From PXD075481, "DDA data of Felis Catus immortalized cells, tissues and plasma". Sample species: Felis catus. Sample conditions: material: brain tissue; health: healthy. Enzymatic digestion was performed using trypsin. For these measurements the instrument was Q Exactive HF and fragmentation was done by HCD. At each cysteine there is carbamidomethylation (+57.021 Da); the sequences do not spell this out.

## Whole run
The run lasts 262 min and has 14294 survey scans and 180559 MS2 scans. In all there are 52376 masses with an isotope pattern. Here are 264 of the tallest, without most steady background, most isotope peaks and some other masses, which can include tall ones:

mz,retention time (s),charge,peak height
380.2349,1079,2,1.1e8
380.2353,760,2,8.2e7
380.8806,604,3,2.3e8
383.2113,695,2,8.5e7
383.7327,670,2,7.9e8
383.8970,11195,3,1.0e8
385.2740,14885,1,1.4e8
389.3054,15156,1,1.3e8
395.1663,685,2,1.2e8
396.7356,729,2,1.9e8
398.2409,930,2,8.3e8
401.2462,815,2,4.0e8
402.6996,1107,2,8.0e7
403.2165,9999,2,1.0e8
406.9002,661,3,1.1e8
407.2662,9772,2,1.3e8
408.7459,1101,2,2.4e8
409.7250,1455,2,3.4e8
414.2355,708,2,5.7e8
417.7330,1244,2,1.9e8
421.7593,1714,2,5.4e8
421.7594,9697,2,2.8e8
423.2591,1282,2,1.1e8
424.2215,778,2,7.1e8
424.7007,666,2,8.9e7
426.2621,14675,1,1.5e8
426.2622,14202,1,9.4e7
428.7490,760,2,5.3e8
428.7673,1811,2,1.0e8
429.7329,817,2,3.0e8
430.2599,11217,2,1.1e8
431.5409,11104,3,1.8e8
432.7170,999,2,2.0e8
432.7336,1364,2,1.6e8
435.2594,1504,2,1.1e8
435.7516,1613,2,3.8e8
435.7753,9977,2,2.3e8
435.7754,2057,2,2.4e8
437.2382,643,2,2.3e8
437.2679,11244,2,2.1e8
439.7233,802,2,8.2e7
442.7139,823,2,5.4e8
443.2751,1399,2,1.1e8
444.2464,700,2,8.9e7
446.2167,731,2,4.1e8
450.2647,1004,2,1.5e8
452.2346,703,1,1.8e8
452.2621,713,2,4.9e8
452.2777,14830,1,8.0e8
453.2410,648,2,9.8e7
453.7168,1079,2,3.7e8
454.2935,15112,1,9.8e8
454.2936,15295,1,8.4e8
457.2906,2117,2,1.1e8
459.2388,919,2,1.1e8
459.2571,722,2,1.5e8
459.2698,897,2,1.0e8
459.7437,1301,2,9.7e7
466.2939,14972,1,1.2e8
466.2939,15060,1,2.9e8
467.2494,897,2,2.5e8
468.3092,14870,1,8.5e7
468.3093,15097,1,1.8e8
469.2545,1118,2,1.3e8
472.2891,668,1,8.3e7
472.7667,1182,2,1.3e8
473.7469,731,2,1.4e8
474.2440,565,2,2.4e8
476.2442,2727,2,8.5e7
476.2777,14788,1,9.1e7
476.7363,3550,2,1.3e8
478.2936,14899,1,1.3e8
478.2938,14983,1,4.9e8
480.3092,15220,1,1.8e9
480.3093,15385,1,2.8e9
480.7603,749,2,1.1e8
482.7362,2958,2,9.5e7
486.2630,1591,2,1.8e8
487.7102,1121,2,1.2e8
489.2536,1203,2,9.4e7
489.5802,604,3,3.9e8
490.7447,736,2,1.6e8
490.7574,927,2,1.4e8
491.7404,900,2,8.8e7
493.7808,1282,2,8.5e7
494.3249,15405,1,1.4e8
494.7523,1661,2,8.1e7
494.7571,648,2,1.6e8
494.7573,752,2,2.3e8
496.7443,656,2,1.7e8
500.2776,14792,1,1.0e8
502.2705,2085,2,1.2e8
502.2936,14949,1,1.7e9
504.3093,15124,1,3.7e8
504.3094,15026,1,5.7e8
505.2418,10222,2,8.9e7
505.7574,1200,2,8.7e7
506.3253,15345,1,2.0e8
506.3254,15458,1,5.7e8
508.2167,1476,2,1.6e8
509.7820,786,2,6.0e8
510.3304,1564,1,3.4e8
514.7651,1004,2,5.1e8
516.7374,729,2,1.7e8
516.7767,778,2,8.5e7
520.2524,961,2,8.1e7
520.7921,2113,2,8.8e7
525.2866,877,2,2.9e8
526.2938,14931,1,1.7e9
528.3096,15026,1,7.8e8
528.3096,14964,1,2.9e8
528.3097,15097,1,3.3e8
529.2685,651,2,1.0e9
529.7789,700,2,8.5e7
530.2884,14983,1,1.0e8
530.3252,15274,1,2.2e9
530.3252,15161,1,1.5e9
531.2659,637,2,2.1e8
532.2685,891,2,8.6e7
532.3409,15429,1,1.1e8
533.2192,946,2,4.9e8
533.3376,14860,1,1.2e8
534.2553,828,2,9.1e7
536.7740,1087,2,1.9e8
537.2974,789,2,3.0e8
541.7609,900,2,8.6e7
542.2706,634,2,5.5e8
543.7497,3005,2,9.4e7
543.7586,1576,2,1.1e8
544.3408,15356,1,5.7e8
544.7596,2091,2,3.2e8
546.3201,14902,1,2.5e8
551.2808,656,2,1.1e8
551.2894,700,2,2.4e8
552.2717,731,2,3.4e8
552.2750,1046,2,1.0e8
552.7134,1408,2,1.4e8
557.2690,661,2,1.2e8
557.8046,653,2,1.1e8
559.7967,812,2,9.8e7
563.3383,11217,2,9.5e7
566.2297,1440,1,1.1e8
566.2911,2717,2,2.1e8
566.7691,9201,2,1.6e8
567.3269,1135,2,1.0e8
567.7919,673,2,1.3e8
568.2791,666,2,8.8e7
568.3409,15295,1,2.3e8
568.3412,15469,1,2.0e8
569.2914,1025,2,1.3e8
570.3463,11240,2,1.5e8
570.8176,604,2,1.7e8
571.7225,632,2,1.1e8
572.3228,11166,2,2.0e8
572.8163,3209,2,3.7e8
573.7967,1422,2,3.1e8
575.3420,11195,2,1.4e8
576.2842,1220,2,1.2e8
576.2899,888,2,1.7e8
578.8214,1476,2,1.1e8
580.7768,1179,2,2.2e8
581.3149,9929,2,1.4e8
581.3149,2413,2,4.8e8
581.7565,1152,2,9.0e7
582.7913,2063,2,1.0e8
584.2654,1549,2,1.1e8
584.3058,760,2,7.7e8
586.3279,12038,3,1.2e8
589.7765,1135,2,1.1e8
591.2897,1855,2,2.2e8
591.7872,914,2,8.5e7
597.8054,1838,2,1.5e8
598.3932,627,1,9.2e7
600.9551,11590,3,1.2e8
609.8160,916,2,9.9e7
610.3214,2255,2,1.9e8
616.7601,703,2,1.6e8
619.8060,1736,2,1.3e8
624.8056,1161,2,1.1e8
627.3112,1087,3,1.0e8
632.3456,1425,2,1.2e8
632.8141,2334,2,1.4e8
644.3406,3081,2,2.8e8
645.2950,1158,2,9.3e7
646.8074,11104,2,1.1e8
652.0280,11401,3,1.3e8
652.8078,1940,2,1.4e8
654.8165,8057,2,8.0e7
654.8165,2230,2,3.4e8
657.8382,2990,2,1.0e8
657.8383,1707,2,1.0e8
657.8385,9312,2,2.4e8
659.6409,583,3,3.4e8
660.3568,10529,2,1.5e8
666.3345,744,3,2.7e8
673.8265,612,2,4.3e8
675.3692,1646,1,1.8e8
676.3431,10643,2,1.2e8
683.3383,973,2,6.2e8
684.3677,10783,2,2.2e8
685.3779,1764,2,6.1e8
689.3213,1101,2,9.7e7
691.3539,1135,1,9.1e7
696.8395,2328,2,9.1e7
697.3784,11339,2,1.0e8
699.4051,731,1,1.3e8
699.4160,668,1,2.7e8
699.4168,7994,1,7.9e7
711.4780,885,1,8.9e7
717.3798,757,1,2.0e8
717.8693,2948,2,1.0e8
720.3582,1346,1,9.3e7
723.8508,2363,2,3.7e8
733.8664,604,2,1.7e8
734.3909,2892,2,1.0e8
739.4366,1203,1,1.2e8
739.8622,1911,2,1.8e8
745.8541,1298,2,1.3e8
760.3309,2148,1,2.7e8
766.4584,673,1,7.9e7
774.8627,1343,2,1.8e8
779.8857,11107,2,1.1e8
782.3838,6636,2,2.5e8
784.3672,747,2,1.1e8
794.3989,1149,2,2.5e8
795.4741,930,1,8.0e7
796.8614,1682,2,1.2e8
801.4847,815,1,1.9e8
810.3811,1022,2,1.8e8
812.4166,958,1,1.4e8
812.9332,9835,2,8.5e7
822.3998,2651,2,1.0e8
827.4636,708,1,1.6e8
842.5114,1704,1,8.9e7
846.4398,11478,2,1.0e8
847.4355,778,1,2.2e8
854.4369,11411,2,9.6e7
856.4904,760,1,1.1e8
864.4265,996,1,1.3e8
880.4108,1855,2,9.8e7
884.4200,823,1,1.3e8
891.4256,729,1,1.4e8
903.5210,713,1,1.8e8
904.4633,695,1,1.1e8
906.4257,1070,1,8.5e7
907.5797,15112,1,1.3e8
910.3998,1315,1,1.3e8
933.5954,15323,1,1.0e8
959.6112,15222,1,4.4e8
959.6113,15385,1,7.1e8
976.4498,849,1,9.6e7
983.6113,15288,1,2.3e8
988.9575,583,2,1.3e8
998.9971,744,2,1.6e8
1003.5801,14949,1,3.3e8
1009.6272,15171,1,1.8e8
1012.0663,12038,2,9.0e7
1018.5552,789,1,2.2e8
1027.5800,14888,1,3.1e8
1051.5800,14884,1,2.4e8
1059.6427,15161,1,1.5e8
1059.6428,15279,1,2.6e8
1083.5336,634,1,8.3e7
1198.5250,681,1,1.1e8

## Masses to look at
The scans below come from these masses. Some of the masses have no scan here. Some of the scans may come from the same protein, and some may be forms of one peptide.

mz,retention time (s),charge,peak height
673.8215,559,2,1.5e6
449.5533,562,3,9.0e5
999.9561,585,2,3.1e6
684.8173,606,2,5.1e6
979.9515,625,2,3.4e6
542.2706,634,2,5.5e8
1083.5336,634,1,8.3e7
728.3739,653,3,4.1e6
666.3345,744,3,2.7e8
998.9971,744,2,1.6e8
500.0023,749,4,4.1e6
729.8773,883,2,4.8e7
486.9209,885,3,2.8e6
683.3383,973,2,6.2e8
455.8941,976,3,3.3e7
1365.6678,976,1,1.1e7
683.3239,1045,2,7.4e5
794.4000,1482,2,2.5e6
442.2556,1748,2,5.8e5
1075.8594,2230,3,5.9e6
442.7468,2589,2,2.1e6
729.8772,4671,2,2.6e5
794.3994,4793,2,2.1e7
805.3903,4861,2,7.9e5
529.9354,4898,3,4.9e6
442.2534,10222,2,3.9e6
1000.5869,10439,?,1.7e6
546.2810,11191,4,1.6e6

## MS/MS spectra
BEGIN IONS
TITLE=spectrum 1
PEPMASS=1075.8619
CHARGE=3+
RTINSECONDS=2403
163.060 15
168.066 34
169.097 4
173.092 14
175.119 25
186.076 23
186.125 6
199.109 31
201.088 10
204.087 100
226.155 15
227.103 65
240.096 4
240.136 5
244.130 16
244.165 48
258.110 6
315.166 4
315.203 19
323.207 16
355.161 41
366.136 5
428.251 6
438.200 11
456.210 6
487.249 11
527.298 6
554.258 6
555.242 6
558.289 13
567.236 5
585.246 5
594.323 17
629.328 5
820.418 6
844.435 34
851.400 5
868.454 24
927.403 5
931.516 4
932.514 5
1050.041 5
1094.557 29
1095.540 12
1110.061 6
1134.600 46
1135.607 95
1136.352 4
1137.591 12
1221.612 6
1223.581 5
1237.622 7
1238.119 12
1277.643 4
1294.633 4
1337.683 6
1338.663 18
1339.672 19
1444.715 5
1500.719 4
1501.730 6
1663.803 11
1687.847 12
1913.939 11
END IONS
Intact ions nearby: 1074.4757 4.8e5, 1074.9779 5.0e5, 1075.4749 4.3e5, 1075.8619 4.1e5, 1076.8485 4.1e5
Matched peaks:
244.17  y2
315.20  y3
487.25  y5
244.13  y5^2
558.29  y6
629.33  y7
315.17  y7^2
868.45  y10
1094.56  y12
1223.58  y13
1294.63  y14
1687.85  y18
844.44  y18^2
1913.94  y20
1050.04  y22^2
201.09  b2
555.24  b5
927.40  b9
226.16  y2-H2O
173.09  a2
240.10  AEG-H2O internal
240.14  PAA internal
258.11  AEG internal
323.21  PPK internal
355.16  PEQ internal
456.21  PEQT internal
594.32  PPKAAE internal
Match: AEPEQTEAAAEGKPEPPKAAEPEPAAAAGDAPK
Confidence: 90%

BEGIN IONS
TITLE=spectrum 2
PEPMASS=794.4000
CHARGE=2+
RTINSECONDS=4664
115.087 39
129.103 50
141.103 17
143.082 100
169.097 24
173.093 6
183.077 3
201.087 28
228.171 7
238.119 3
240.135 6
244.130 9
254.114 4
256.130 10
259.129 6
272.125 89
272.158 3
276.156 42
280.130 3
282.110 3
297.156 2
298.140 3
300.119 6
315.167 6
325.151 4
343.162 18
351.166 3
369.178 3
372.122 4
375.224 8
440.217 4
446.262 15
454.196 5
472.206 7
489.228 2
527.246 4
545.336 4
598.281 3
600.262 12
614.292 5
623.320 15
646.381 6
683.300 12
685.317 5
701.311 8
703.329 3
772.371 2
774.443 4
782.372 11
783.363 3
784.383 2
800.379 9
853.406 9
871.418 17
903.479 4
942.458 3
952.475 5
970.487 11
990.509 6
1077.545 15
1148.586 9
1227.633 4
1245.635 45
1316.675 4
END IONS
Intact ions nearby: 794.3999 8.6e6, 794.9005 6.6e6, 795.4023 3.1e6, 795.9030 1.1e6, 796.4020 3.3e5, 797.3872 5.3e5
Matched peaks:
276.16  y2
375.22  y3
446.26  y4
545.34  y5
646.38  y6
774.44  y7
903.48  y8
990.51  y9
1077.55  y10
1148.59  y11
1245.64  y12
623.32  y12^2
1316.68  y13
143.08  b2
272.13  b3
343.16  b4
440.22  b5
598.28  b7
685.32  b8
259.13  y2-NH3
1227.63  y12-H2O
254.11  b3-H2O
325.15  b4-H2O
115.09  a2
244.13  a3
315.17  a4
141.10  AP-CO internal
169.10  AP internal
173.09  AE-CO internal
183.08  AE-H2O internal
201.09  AE internal
228.17  VK internal
238.12  PAS-H2O internal
240.14  APA internal
256.13  PAS internal
280.13  EAP-H2O internal
298.14  EAP internal
369.18  AEAP internal
472.21  PASSE internal
600.26  PASSEQ internal
Match: AAEAPASSEQTVAVKE
Confidence: 99%

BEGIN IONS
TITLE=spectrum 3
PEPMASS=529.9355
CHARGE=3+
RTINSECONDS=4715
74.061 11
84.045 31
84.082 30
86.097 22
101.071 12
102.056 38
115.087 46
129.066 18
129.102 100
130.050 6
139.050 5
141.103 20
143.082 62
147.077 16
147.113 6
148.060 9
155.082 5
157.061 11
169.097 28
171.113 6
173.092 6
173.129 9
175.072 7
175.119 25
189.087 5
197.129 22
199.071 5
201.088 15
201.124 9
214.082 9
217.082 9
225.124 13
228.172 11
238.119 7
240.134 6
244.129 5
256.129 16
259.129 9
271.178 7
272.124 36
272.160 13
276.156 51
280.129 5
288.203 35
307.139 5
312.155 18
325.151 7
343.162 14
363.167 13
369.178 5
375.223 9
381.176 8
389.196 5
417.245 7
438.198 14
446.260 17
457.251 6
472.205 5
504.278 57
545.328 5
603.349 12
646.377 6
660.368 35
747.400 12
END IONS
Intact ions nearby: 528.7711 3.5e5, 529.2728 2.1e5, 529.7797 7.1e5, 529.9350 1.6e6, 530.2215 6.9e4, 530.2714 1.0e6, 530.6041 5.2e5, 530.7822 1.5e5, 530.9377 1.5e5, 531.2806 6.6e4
Same neutral mass as scan 2, at another charge. The peaks in common include scan 2's b2, b3, b4, y2, y3, y4, y5 and y6.
Matched peaks:
148.06  y1
276.16  y2
375.22  y3
446.26  y4
545.33  y5
646.38  y6
143.08  b2
272.12  b3
343.16  b4
130.05  y1-H2O
259.13  y2-NH3
325.15  b4-H2O
115.09  a2
244.13  a3
238.12  PAS-H2O internal
240.13  APA internal
256.13  PAS internal
272.16  TVA internal
369.18  AEAP internal
472.21  PASSE internal
74.06  immonium T
84.05  immonium E-H2O
84.08  immonium K-NH3
101.07  immonium Q
102.06  immonium E
Match: AAEAPASSEQTVAVKE
Confidence: 99%

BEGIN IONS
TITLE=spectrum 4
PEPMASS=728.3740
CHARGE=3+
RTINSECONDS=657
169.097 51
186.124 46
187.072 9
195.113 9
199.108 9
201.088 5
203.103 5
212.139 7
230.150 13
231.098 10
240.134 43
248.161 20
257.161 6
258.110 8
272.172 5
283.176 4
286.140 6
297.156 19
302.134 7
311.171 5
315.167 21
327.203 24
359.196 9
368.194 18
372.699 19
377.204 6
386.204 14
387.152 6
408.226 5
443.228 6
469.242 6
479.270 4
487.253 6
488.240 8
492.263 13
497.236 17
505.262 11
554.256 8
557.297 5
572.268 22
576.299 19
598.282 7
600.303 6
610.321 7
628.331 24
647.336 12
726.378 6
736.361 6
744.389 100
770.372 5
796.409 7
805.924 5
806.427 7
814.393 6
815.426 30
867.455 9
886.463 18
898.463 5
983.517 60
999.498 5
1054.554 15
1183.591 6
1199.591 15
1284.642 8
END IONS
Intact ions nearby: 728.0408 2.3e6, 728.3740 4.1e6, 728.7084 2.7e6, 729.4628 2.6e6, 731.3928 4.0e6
Matched peaks:
248.16  y2
377.20  y3
505.26  y4
576.30  y5
647.34  y6
744.39  y7
372.70  y7^2
815.43  y8
886.46  y9
983.52  y10
492.26  y10^2
1054.55  y11
1183.59  y12
1284.64  y13
805.92  y16^2
186.12  b2
315.17  b3
386.20  b4
443.23  b5
572.27  b6
770.37  b8
898.46  b9
1199.59  b12
600.30  b12^2
230.15  y2-H2O
359.20  y3-H2O
487.25  y4-H2O
488.24  y4-NH3
726.38  y7-H2O
169.10  b2-NH3
297.16  b3-H2O
368.19  b4-H2O
554.26  b6-H2O
187.07  GE internal
199.11  PT internal
201.09  EA internal
203.10  TE-CO internal
231.10  TE internal
240.13  APA internal
258.11  QE internal
302.13  TEA internal
311.17  APAA internal
327.20  PTK internal
387.15  EAGE internal
408.23  PAAPA internal
497.24  PAAQE internal
557.30  PTKTE internal
598.28  PAAQET internal
628.33  PTKTEA internal
806.43  y16^2 13C
Match: GKEAGEPTKTEAPAAPAAQETK isolated at M+1
Confidence: 99%

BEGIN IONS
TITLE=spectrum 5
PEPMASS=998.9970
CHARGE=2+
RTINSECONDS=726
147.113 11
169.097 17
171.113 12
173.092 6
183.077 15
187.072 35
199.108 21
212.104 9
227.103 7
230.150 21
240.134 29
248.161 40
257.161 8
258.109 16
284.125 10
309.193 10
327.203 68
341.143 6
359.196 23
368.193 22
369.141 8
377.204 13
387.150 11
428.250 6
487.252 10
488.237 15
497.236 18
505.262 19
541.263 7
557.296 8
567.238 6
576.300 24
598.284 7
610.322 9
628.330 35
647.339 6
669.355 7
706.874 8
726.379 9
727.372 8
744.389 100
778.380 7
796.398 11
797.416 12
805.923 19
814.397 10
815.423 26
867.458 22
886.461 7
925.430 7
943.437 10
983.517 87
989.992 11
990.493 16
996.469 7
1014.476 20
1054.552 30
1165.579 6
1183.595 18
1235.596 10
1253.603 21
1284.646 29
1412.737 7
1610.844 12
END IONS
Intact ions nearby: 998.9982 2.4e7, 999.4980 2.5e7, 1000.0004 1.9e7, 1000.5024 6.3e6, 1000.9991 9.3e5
Matched peaks:
147.11  y1
248.16  y2
377.20  y3
505.26  y4
576.30  y5
647.34  y6
744.39  y7
815.42  y8
886.46  y9
983.52  y10
1054.55  y11
1183.60  y12
1284.65  y13
1412.74  y14
706.87  y14^2
1610.84  y16
805.92  y16^2
258.11  b3
387.15  b4
814.40  b8
943.44  b9
1014.48  b10
1253.60  b13
230.15  y2-H2O
359.20  y3-H2O
487.25  y4-H2O
488.24  y4-NH3
726.38  y7-H2O
797.42  y8-H2O
1165.58  y12-H2O
183.08  b2-H2O
369.14  b4-H2O
567.24  b6-H2O
925.43  b9-H2O
996.47  b10-H2O
1235.60  b13-H2O
173.09  a2
989.99  p-H2O^2
169.10  AP internal
171.11  PT-CO internal
187.07  GE internal
199.11  PT internal
227.10  EP internal
240.13  APA internal
284.13  GEP internal
309.19  PTK-H2O internal
327.20  PTK internal
368.19  PAAQ internal
428.25  PTKT internal
497.24  PAAQE internal
557.30  PTKTE internal
598.28  PAAQET internal
628.33  PTKTEA internal
990.49  p-H2O^2 13C
Match: EAGEPTKTEAPAAPAAQETK
Confidence: 99%

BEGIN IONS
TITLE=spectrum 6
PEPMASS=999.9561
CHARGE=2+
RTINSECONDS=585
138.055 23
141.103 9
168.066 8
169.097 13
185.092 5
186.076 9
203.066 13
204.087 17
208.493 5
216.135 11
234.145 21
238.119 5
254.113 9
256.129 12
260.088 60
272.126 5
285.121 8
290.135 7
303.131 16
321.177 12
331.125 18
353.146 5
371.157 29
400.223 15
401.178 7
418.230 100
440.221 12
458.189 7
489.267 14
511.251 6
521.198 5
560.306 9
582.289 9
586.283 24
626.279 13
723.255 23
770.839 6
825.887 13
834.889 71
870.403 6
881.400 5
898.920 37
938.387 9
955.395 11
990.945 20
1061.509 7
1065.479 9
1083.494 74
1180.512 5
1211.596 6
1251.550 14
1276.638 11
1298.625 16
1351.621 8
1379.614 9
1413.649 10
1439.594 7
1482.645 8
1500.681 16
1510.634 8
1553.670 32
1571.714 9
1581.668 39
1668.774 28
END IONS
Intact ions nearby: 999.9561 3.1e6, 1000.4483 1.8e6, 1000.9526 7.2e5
Matched peaks:
234.15  y2
321.18  y3
418.23  y4
489.27  y5
560.31  y6
1061.51  y11
1276.64  y13
1413.65  y14
1500.68  y15
1571.71  y16
1668.77  y17
834.89  y17^2
870.40  y18^2
898.92  y19^2
203.07  b2
260.09  b3
331.13  b4
723.26  b8
938.39  b10
1439.59  b15
1510.63  b16
1581.67  b17
216.14  y2-H2O
400.22  y4-H2O
825.89  y17-H2O^2
303.13  a4
1553.67  a17
990.95  p-H2O^2
141.10  AP-CO internal
169.10  AP internal
185.09  PS internal
238.12  PAS-H2O internal
254.11  PSS-H2O internal
256.13  PAS internal
272.13  PSS internal
353.15  D(+21.98)SK internal
Match: SDGAPASDSKPSSTEAAPSSK + a sodium ion in place of a proton (+21.982 Da) (site open)
Confidence: 90%

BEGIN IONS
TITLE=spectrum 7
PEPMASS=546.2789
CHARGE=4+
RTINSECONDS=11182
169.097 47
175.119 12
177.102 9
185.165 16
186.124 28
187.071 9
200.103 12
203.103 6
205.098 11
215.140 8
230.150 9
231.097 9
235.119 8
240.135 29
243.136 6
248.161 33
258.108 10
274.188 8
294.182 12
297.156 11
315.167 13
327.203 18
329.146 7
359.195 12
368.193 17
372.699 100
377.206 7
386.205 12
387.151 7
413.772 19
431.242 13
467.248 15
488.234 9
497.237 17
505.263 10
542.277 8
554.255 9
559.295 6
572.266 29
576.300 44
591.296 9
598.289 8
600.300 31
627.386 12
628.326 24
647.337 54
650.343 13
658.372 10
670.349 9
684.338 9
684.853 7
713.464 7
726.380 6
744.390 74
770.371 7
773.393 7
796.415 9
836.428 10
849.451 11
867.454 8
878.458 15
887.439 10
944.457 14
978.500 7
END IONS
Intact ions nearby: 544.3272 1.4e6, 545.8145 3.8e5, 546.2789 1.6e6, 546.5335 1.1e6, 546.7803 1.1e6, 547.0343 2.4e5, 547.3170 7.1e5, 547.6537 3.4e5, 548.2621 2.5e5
Compared with scan 5, the neutral mass is about 185.11 Da heavier. The peaks in common include that scan's y2, y3, y4, y5, y6 and y7. Shifted by that mass: that scan's b4 to 572.27 (b6 here).
Matched peaks:
248.16  y2
377.21  y3
505.26  y4
576.30  y5
647.34  y6
744.39  y7
372.70  y7^2
186.12  b2
315.17  b3
386.21  b4
572.27  b6
770.37  b8
600.30  b12^2
230.15  y2-H2O
359.20  y3-H2O
488.23  y4-NH3
726.38  y7-H2O
169.10  b2-NH3
297.16  b3-H2O
368.19  b4-H2O
554.26  b6-H2O
591.30  b12-H2O^2
187.07  GE internal
200.10  AQ internal
203.10  TE-CO internal
231.10  TE internal
240.14  APA internal
258.11  QE internal
327.20  PTK internal
329.15  AQE internal
387.15  EAGE internal
497.24  PAAQE internal
598.29  PAAQET internal
Match: GKEAGEPTKTEAPAAPAAQETK
Confidence: 99%

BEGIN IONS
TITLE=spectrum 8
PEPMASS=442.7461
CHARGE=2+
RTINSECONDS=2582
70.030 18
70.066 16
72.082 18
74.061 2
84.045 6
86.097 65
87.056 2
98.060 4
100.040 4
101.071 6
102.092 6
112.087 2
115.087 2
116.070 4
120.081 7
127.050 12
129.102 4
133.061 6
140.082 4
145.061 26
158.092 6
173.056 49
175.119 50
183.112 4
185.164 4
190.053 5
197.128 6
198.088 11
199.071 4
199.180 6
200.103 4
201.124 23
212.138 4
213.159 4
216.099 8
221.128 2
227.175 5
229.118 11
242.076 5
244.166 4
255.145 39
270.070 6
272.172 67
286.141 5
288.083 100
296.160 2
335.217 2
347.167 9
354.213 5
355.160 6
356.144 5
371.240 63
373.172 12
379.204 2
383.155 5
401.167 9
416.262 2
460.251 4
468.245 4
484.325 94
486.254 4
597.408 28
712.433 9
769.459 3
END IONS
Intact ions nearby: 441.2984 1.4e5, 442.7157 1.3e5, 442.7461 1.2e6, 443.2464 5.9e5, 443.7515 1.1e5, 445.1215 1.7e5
Matched peaks:
175.12  y1
272.17  y2
371.24  y3
484.33  y4
597.41  y5
712.43  y6
769.46  y7
173.06  b2
288.08  b3
401.17  b4
158.09  y1-NH3
255.15  y2-NH3
354.21  y3-NH3
270.07  b3-H2O
383.16  b4-H2O
145.06  a2
373.17  a4
185.16  LV-CO internal
197.13  VP internal
199.18  LL-CO internal
201.12  DL-CO internal
213.16  LV internal
227.18  LL internal
229.12  DL internal
286.14  GDL internal
70.07  immonium P
72.08  immonium V
86.10  immonium L/I
112.09  immonium R-NH3
Match: N(+0.98)GDLLVPR
Confidence: 99%

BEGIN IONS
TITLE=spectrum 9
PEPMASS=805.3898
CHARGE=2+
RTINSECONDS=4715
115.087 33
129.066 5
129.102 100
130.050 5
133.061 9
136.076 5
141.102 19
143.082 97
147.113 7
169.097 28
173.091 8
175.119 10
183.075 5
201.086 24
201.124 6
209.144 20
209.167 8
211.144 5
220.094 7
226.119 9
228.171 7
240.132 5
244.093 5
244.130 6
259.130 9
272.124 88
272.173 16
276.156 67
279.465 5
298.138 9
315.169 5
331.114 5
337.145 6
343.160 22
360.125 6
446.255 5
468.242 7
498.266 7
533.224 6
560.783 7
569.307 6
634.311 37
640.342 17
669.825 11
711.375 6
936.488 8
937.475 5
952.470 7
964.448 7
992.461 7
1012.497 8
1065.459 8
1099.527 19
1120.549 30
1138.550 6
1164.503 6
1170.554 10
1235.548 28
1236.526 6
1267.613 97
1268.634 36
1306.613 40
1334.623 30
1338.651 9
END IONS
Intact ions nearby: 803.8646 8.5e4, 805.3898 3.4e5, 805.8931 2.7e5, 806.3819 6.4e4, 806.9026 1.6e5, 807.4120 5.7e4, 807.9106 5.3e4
Compared with scan 2, the neutral mass is about 21.98 Da heavier. The peaks in common include that scan's b2, b3, b4, y2 and y4. Shifted by that mass, divided by the ion's charge: that scan's y9 to 1012.50, y10 to 1099.53, y11 to 1170.55, y12 to 1267.61, y12^2 to 634.31.
Matched peaks:
276.16  y2
446.26  y4
1012.50  y9
1099.53  y10
1170.55  y11
1267.61  y12
634.31  y12^2
1338.65  y13
669.83  y13^2
143.08  b2
272.12  b3
343.16  b4
1065.46  b11
1164.50  b12
1235.55  b13
1334.62  b14
130.05  y1-H2O
259.13  y2-NH3
115.09  a2
244.13  a3
315.17  a4
141.10  AP-CO internal
169.10  AP internal
173.09  AE-CO internal
183.08  AE-H2O internal
201.09  AE internal
201.12  TV internal
228.17  VK internal
240.13  APA internal
298.14  EAP internal
Match: AAEAPASSEQTVAVKE + a sodium ion in place of a proton (+21.982 Da) (site open)
Confidence: 90%

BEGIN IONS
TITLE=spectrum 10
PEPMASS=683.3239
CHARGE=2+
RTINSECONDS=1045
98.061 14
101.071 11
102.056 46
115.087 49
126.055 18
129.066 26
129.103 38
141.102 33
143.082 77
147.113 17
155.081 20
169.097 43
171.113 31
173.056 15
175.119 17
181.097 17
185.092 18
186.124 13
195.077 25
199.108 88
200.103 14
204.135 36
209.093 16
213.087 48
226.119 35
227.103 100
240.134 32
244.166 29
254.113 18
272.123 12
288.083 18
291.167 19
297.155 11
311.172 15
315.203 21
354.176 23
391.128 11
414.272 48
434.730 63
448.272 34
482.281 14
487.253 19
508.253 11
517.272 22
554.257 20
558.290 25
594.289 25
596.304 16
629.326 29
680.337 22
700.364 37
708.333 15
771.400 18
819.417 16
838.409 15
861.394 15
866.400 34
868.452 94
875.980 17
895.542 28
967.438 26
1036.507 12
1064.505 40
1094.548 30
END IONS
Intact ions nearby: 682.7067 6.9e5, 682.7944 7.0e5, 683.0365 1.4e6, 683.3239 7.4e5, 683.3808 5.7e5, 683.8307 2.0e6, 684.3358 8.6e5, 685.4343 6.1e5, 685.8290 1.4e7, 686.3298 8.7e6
Compared with scan 1, this peptide measures about 1859.93 Da lighter. Shared peaks include that scan's y2, y3, y5, y6, y7, y10 and y12.
Matched peaks:
147.11  y1
244.17  y2
315.20  y3
487.25  y5
558.29  y6
629.33  y7
700.36  y8
771.40  y9
868.45  y10
434.73  y10^2
1094.55  y12
143.08  b2
272.12  b3
129.10  y1-H2O
254.11  b3-H2O
115.09  a2
240.13  PAA internal
311.17  PAAA internal
102.06  immonium E
Match: AAEPEPAAAAGDAPK
Confidence: 90%
Probably co-isolated: AGAPPPSGSAVSTAPQQKPIGK (3+), giving b2 129.07, b3 200.10, y2 204.14, b4 297.16, y4 414.27, y8 895.54

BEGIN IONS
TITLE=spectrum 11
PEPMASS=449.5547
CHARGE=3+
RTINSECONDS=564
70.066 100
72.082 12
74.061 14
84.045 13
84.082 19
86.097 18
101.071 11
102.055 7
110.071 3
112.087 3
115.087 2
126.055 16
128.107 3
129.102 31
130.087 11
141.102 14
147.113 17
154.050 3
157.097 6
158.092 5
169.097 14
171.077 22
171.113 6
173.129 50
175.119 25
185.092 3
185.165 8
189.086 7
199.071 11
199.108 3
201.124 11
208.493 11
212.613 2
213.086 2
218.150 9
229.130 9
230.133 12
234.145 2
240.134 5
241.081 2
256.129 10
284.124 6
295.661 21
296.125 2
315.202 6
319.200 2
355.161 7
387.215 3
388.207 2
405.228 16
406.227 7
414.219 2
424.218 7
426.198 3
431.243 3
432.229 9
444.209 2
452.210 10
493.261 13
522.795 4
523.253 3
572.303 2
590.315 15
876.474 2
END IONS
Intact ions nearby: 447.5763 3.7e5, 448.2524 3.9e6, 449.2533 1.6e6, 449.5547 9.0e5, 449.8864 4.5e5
Matched peaks:
147.11  y1
74.06  y1^2
218.15  y2
319.20  y3
406.23  y4
493.26  y5
590.32  y6
295.66  y6^2
129.10  y1-H2O
130.09  y1-NH3
201.12  y2-NH3
572.30  y6-H2O
199.07  b2-H2O
296.13  b3-H2O
102.06  a1
189.09  a2
240.13  PAA internal
256.13  SPA internal
444.21  PSSTA internal
70.07  immonium P
84.05  immonium E-H2O
84.08  immonium K-NH3
Match: ESPAATEAPSSTAK
Confidence: 90%

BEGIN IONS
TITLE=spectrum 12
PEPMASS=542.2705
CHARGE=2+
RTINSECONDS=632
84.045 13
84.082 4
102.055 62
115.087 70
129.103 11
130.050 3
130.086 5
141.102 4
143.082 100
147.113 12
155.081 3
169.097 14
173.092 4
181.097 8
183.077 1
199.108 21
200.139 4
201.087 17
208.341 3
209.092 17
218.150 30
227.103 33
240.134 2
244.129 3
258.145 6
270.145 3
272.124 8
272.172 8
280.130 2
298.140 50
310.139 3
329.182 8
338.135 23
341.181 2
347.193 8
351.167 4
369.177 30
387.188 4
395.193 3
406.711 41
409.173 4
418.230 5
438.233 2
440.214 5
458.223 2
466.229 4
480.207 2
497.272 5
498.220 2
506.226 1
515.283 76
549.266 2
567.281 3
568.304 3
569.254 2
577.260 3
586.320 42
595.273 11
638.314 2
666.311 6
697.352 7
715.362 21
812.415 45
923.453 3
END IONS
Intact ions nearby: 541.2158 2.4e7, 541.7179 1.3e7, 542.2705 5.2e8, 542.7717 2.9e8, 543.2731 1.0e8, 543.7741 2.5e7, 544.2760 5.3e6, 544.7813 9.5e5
Matched peaks:
147.11  y1
218.15  y2
347.19  y3
418.23  y4
515.28  y5
258.15  y5^2
586.32  y6
715.36  y7
812.42  y8
406.71  y8^2
143.08  b2
272.12  b3
369.18  b4
498.22  b5
569.25  b6
666.31  b7
129.10  y1-H2O
130.09  y1-NH3
200.14  y2-H2O
329.18  y3-H2O
497.27  y5-H2O
568.30  y6-H2O
697.35  y7-H2O
923.45  y9-H2O
351.17  b4-H2O
480.21  b5-H2O
115.09  a2
244.13  a3
341.18  a4
638.31  a7
141.10  AP-CO internal
169.10  AP internal
173.09  AE-CO internal
183.08  AE-H2O internal
199.11  EP-CO internal
201.09  AE internal
209.09  EP-H2O internal
227.10  EP internal
240.13  APA internal
280.13  AEP-H2O internal
298.14  AEP internal
395.19  PEAP internal
466.23  PEAPA internal
595.27  PEAPAE internal
84.05  immonium E-H2O
84.08  immonium K-NH3
102.06  immonium E
Match: AAEPEAPAEAK
Confidence: 99%

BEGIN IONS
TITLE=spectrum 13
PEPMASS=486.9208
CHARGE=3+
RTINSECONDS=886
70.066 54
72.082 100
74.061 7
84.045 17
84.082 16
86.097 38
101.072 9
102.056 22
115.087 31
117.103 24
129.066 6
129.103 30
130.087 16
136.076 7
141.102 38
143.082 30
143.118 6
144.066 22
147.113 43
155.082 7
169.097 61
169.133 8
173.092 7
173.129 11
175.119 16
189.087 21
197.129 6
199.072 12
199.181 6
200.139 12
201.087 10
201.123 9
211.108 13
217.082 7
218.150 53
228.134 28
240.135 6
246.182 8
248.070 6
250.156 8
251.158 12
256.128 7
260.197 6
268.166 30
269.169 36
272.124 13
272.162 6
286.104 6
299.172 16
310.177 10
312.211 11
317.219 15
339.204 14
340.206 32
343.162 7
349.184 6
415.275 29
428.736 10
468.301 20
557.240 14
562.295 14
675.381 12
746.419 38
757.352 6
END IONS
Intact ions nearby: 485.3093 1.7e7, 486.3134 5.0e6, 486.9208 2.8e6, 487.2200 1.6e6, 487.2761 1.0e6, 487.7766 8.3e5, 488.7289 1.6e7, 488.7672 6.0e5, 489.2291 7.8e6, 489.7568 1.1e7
Against scan 3, the neutral mass is about 129.04 Da lighter. Shared peaks include scan 3's b2, b3 and b4. Moved by the same mass: scan 3's y2 to 147.11 (y1 here), y3 to 246.18 (y2 here), y4 to 317.22 (y3 here).
Matched peaks:
147.11  y1
74.06  y1^2
246.18  y2
317.22  y3
143.08  b2
272.12  b3
343.16  b4
129.10  y1-H2O
130.09  y1-NH3
115.09  a2
240.14  APA internal
256.13  PAS internal
272.16  TVA internal
70.07  immonium P
72.08  immonium V
84.05  immonium E-H2O
84.08  immonium K-NH3
101.07  immonium Q
102.06  immonium E
Match: AAEAPASSEQTVAVK
Confidence: 90%
Probably co-isolated: VQAINVSSR (2+), giving y1 175.12, b2 228.13, b3 299.17, y3 349.18, y5 562.30, y6 675.38, y7 746.42

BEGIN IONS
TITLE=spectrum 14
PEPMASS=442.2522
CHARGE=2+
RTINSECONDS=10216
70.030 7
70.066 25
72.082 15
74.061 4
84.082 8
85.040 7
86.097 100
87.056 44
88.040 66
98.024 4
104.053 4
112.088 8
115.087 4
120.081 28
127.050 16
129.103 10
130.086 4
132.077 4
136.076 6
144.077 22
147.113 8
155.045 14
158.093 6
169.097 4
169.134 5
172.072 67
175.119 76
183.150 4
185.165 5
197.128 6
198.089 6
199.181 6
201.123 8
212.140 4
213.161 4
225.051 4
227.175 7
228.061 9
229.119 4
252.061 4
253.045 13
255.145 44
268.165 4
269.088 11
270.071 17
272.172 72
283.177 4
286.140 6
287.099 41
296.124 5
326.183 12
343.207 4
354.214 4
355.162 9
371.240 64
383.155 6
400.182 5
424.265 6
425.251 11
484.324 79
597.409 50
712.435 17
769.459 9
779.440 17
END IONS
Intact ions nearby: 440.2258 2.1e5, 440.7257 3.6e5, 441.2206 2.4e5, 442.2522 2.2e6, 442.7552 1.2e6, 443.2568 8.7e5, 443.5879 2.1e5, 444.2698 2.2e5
Compared with scan 8, this peptide measures about 0.99 Da lighter. Shared peaks include scan 8's y1, y2, y3, y4, y5, y6 and y7. Shifted by that mass: that scan's b2 to 172.07, b3 to 287.10, b4 to 400.18.
Matched peaks:
175.12  y1
272.17  y2
371.24  y3
484.32  y4
597.41  y5
712.44  y6
769.46  y7
172.07  b2
287.10  b3
400.18  b4
158.09  y1-NH3
255.15  y2-NH3
354.21  y3-NH3
155.05  b2-NH3
269.09  b3-H2O
270.07  b3-NH3
383.16  b4-NH3
87.06  a1
144.08  a2
169.13  VP-CO internal
185.17  LV-CO internal
197.13  VP internal
199.18  LL-CO internal
201.12  DL-CO internal
213.16  LV internal
227.18  LL internal
229.12  DL internal
286.14  GDL internal
70.07  immonium P
72.08  immonium V
86.10  immonium L/I
88.04  immonium D
112.09  immonium R-NH3
Match: NGDLLVPR
Confidence: 99%

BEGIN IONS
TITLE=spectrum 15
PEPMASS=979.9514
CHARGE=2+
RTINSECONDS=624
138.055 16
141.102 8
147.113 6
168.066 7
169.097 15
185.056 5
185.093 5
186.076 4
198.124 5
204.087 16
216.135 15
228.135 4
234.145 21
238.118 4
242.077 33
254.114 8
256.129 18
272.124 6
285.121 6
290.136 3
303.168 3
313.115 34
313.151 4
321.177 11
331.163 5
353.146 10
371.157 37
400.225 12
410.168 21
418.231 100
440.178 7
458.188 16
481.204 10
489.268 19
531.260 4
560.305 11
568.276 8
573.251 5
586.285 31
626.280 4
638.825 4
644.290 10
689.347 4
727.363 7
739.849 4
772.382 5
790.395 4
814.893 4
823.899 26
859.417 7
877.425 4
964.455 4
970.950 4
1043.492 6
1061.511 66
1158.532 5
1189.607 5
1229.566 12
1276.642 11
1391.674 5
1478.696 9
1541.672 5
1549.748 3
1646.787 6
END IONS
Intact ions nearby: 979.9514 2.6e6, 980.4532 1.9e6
Relative to scan 6, the neutral mass is about 40.01 Da lighter. Shared peaks include scan 6's y2, y3, y4, y5, y6, y11 and y13. Moved by the same mass: that scan's b17 to 1541.67.
Matched peaks:
147.11  y1
234.15  y2
321.18  y3
418.23  y4
489.27  y5
560.31  y6
689.35  y7
790.40  y8
877.43  y9
964.46  y10
1061.51  y11
531.26  y11^2
1189.61  y12
1276.64  y13
638.83  y13^2
1391.67  y14
1478.70  y15
739.85  y15^2
1549.75  y16
1646.79  y17
823.90  y17^2
859.42  y18^2
185.06  b2
242.08  b3
313.12  b4
410.17  b5
481.20  b6
1541.67  b17
216.14  y2-H2O
303.17  y3-H2O
772.38  y8-H2O
814.89  y17-H2O^2
285.12  a4
970.95  p-H2O^2
141.10  AP-CO internal
169.10  AP internal
185.09  PS internal
238.12  PAS-H2O internal
254.11  PSS-H2O internal
256.13  PAS internal
272.12  PSS internal
313.15  DSK-H2O internal
331.16  DSK internal
371.16  PASD internal
458.19  PASDS internal
573.25  PSSTEA internal
586.29  PASDSK internal
Match: S(-18.01)DGAPASDSKPSSTEAAPSSK
Confidence: 60%
Lower-ranked matches: SD(-18.01)GAPASDSKPSSTEAAPSSK, probability 30%
The fragments leave the site open.

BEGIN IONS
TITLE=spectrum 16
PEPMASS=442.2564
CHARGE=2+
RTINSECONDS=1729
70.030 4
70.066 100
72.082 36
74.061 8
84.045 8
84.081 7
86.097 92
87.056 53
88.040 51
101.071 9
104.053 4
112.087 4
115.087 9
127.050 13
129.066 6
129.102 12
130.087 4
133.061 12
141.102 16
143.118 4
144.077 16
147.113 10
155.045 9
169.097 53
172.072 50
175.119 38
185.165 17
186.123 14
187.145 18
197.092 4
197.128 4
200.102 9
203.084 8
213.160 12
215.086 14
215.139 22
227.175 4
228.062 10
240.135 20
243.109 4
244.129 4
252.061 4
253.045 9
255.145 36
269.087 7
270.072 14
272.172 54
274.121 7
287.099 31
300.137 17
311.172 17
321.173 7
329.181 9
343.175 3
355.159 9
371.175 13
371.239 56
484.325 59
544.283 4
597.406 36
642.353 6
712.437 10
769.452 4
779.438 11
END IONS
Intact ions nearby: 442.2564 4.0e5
Same precursor as scan 14, but 141 min earlier. Recurring here: scan 14's b3, y1, y2, y3, y4, y5, y6 and y7.
Matched peaks:
175.12  y1
272.17  y2
371.24  y3
484.33  y4
597.41  y5
712.44  y6
769.45  y7
172.07  b2
287.10  b3
255.15  y2-NH3
155.05  b2-NH3
269.09  b3-H2O
270.07  b3-NH3
87.06  a1
144.08  a2
185.17  LV-CO internal
197.13  VP internal
213.16  LV internal
227.18  LL internal
70.07  immonium P
72.08  immonium V
86.10  immonium L/I
88.04  immonium D
112.09  immonium R-NH3
Match: NGDLLVPR
Confidence: 99%

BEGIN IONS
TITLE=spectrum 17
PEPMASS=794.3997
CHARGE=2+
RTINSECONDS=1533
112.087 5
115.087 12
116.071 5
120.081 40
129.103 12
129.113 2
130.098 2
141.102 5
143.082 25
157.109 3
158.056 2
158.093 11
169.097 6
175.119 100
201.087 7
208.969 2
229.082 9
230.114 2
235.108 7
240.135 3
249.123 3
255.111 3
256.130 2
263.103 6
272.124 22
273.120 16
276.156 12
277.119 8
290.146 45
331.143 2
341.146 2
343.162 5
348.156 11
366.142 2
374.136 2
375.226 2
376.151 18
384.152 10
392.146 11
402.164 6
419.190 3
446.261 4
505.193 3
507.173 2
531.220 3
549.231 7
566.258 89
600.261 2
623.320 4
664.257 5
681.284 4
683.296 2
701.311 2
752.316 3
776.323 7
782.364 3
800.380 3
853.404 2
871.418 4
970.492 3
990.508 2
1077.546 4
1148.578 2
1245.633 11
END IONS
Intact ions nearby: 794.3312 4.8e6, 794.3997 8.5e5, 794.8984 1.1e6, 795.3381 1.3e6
The same neutral mass as scan 3, in a different charge state, but 53 min earlier. The peaks in common include scan 3's b2, b3, b4, y2, y3 and y4.
Matched peaks:
276.16  y2
375.23  y3
446.26  y4
990.51  y9
1077.55  y10
1148.58  y11
1245.63  y12
623.32  y12^2
143.08  b2
272.12  b3
343.16  b4
115.09  a2
Match: AAEAPASSEQTVAVKE
Confidence: 99%

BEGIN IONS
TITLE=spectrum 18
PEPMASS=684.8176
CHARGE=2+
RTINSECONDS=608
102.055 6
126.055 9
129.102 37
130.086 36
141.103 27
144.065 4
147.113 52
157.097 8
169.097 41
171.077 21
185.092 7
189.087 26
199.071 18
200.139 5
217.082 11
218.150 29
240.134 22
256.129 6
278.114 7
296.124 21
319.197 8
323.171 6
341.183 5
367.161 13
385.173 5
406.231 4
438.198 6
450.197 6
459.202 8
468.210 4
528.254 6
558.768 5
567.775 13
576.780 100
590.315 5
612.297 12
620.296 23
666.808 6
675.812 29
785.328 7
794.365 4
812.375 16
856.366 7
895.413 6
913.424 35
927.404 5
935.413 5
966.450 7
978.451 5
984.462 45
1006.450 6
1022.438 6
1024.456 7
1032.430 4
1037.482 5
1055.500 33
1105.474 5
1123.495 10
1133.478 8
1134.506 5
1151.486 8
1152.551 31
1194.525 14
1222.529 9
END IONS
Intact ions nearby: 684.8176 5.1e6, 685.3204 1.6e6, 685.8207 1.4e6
Relative to scan 11, the neutral mass is about 21.98 Da heavier. The peaks in common include scan 11's y1, y2, y3, y4 and y6.
Matched peaks:
147.11  y1
218.15  y2
319.20  y3
406.23  y4
590.32  y6
812.38  y8
913.42  y9
984.46  y10
1055.50  y11
528.25  y11^2
1152.55  y12
576.78  y12^2
620.30  y13^2
217.08  b2
385.17  b4
1151.49  b12
1222.53  b13
129.10  y1-H2O
130.09  y1-NH3
200.14  y2-H2O
794.37  y8-H2O
895.41  y9-H2O
966.45  y10-H2O
1037.48  y11-H2O
567.78  y12-H2O^2
199.07  b2-H2O
296.12  b3-H2O
367.16  b4-H2O
438.20  b5-H2O
1032.43  b11-H2O
1133.48  b12-H2O
102.06  a1
189.09  a2
1123.50  a12
1194.53  a13
675.81  p-H2O^2
141.10  PA-CO internal
157.10  SP-CO internal
169.10  PA internal
185.09  SP internal
240.13  PAA internal
256.13  SPA internal
341.18  PAAT internal
Match: ESPAATEAPSSTAK with a sodium ion in place of a proton (+21.982 Da); the site is not settled
Confidence: 90%

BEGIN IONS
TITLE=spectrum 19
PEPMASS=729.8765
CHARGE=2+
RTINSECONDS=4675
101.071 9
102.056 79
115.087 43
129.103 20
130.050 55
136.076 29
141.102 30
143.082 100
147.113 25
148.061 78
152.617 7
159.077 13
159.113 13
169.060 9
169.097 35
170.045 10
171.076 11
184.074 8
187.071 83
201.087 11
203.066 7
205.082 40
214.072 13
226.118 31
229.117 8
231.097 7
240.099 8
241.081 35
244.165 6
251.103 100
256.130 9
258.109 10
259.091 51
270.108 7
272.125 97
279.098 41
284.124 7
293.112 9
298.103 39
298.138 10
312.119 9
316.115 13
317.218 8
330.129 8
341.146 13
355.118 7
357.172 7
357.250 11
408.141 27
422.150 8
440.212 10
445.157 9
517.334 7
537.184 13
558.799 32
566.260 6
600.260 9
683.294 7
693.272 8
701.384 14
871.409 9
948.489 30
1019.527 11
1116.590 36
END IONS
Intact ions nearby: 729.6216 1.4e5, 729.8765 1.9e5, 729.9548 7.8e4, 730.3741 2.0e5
The same neutral mass as scan 13, at another charge, but 63 min later. The peaks in common include that scan's b2, b3, y1 and y3.
Matched peaks:
147.11  y1
317.22  y3
517.33  y5
948.49  y9
1019.53  y10
1116.59  y11
558.80  y11^2
143.08  b2
272.13  b3
440.21  b5
129.10  y1-H2O
115.09  a2
256.13  PAS internal
298.14  EAP internal
600.26  PASSEQ internal
101.07  immonium Q
102.06  immonium E
Match: AAEAPASSEQTVAVK
Confidence: 99%

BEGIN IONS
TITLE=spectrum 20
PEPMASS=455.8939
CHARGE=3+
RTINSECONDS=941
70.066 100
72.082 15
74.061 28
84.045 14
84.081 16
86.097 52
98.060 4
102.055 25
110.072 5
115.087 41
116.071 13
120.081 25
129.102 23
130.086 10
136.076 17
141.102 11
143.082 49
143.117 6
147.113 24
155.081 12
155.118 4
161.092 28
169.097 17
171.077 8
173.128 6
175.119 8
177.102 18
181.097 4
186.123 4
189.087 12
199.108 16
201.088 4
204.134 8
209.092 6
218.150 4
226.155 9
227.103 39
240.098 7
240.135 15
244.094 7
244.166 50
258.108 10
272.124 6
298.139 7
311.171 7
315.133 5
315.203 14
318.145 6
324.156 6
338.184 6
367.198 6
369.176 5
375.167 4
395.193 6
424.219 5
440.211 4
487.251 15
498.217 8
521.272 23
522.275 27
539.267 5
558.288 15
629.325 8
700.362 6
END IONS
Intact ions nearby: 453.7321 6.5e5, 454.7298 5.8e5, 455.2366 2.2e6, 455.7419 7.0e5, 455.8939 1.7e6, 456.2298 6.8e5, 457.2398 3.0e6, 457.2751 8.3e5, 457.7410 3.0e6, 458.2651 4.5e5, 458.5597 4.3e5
Same neutral mass as scan 10, at another charge, but 2 min earlier. Shared peaks include scan 10's b3, y1, y2, y3, y5, y6, y7 and y8.
Matched peaks:
147.11  y1
74.06  y1^2
244.17  y2
315.20  y3
487.25  y5
558.29  y6
629.33  y7
700.36  y8
143.08  b2
272.12  b3
369.18  b4
498.22  b5
129.10  y1-H2O
130.09  y1-NH3
226.16  y2-H2O
539.27  y12-NH3^2
115.09  a2
240.14  PAA internal
244.09  AGD internal
298.14  AEP internal
311.17  PAAA internal
315.13  AAGD internal
324.16  PEP internal
395.19  PEPA internal
70.07  immonium P
84.05  immonium E-H2O
84.08  immonium K-NH3
102.06  immonium E
Match: AAEPEPAAAAGDAPK
Confidence: 99%

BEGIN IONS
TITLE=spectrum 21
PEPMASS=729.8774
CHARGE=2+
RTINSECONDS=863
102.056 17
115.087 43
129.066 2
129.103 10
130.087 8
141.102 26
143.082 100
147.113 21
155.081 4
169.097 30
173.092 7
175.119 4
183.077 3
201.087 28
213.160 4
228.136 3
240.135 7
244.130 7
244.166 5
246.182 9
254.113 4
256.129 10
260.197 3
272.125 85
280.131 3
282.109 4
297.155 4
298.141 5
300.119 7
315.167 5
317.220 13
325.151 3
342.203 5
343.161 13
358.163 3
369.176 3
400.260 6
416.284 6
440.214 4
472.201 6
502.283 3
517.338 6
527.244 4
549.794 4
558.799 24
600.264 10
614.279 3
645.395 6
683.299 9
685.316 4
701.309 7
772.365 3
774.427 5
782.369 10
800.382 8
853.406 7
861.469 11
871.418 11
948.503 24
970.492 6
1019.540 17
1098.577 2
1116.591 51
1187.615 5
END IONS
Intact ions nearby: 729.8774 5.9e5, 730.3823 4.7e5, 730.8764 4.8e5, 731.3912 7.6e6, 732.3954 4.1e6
Same neutral mass as scan 13, at another charge and at about the same time. Recurring here: that scan's b2, b3, b4, y1, y2 and y3.
Matched peaks:
147.11  y1
246.18  y2
317.22  y3
416.28  y4
517.34  y5
645.40  y6
861.47  y8
948.50  y9
1019.54  y10
1116.59  y11
558.80  y11^2
143.08  b2
272.13  b3
343.16  b4
440.21  b5
685.32  b8
129.10  y1-H2O
130.09  y1-NH3
1098.58  y11-H2O
549.79  y11-H2O^2
254.11  b3-H2O
325.15  b4-H2O
115.09  a2
244.13  a3
315.17  a4
141.10  AP-CO internal
169.10  AP internal
173.09  AE-CO internal
183.08  AE-H2O internal
201.09  AE internal
240.14  APA internal
256.13  PAS internal
280.13  EAP-H2O internal
298.14  EAP internal
369.18  AEAP internal
472.20  PASSE internal
600.26  PASSEQ internal
102.06  immonium E
Match: AAEAPASSEQTVAVK
Confidence: 99%

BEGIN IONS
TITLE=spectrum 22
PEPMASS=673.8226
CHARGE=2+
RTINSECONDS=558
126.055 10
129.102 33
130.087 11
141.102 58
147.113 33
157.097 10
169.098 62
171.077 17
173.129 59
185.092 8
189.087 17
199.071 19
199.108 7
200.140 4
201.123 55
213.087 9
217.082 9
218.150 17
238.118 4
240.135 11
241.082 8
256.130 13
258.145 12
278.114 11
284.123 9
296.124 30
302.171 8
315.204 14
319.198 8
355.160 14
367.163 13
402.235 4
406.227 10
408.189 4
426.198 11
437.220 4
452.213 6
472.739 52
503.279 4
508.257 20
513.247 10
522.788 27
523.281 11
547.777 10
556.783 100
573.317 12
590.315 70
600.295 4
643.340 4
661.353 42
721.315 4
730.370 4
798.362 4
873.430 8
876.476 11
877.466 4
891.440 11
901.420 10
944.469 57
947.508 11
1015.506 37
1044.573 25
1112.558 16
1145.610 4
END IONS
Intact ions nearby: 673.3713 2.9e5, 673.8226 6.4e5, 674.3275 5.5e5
The same neutral mass as scan 11, at another charge and at about the same time. Recurring here: that scan's y1, y2, y3, y4 and y6.
Matched peaks:
147.11  y1
218.15  y2
319.20  y3
406.23  y4
590.32  y6
661.35  y7
891.44  y9
217.08  b2
129.10  y1-H2O
130.09  y1-NH3
200.14  y2-H2O
201.12  y2-NH3
302.17  y3-NH3
643.34  y7-H2O
873.43  y9-H2O
437.22  y9-H2O^2
944.47  y10-H2O
472.74  y10-H2O^2
1015.51  y11-H2O
508.26  y11-H2O^2
1112.56  y12-H2O
556.78  y12-H2O^2
600.30  y13-H2O^2
199.07  b2-H2O
296.12  b3-H2O
367.16  b4-H2O
189.09  a2
141.10  PA-CO internal
157.10  SP-CO internal
169.10  PA internal
185.09  SP internal
238.12  SPA-H2O internal
240.14  PAA internal
256.13  SPA internal
Match: ESPAATEAPSSTAK
Confidence: 99%

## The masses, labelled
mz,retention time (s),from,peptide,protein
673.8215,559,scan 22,ESPAATEAPSSTAK,BASP1
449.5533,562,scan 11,ESPAATEAPSSTAK,BASP1
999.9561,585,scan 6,"SDGAPASDSKPSSTEAAPSSK, carrying a sodium ion in place of a proton (+21.982 Da) at an undetermined site",BASP1
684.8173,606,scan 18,ESPAATEAPSSTAK + a sodium ion in place of a proton (+21.982 Da) (site open),BASP1
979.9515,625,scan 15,S(-18.01)DGAPASDSKPSSTEAAPSSK (site uncertain),BASP1
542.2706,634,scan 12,AAEPEAPAEAK,BASP1
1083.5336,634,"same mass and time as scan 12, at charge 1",AAEPEAPAEAK,BASP1
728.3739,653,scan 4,GKEAGEPTKTEAPAAPAAQETK isolated at M+1,BASP1
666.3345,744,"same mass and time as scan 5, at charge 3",EAGEPTKTEAPAAPAAQETK,BASP1
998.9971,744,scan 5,EAGEPTKTEAPAAPAAQETK,BASP1
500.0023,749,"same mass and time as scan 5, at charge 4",EAGEPTKTEAPAAPAAQETK,BASP1
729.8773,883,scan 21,AAEAPASSEQTVAVK,BASP1
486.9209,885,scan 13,AAEAPASSEQTVAVK,BASP1
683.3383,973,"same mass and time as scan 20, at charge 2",AAEPEPAAAAGDAPK,BASP1
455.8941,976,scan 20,AAEPEPAAAAGDAPK,BASP1
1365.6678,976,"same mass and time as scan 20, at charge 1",AAEPEPAAAAGDAPK,BASP1
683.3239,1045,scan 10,AAEPEPAAAAGDAPK,BASP1
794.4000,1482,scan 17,AAEAPASSEQTVAVKE,BASP1
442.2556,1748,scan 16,NGDLLVPR,ATP6AP1
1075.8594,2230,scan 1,AEPEQTEAAAEGKPEPPKAAEPEPAAAAGDAPK,BASP1
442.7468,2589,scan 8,N(+0.98)GDLLVPR,ATP6AP1
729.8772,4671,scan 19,AAEAPASSEQTVAVK,BASP1
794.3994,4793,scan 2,AAEAPASSEQTVAVKE,BASP1
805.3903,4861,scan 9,AAEAPASSEQTVAVKE with a sodium ion in place of a proton (+21.982 Da) (unlocalised),BASP1
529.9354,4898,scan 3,AAEAPASSEQTVAVKE,BASP1
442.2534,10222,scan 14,NGDLLVPR,ATP6AP1
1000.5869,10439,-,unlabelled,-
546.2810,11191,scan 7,GKEAGEPTKTEAPAAPAAQETK,BASP1

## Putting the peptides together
- Scans 1, 2, 3, 4, 5, 6, 7, 9, 10, 11, 12, 13, 15, 17, 18, 19, 20, 21 and 22: 9 peptides of Brain abundant membrane attached signal protein 1 (BASP1, A0ABI7YMM6). These scans cover residues 109-152, 157-213 and 226-241 of its 241 residues.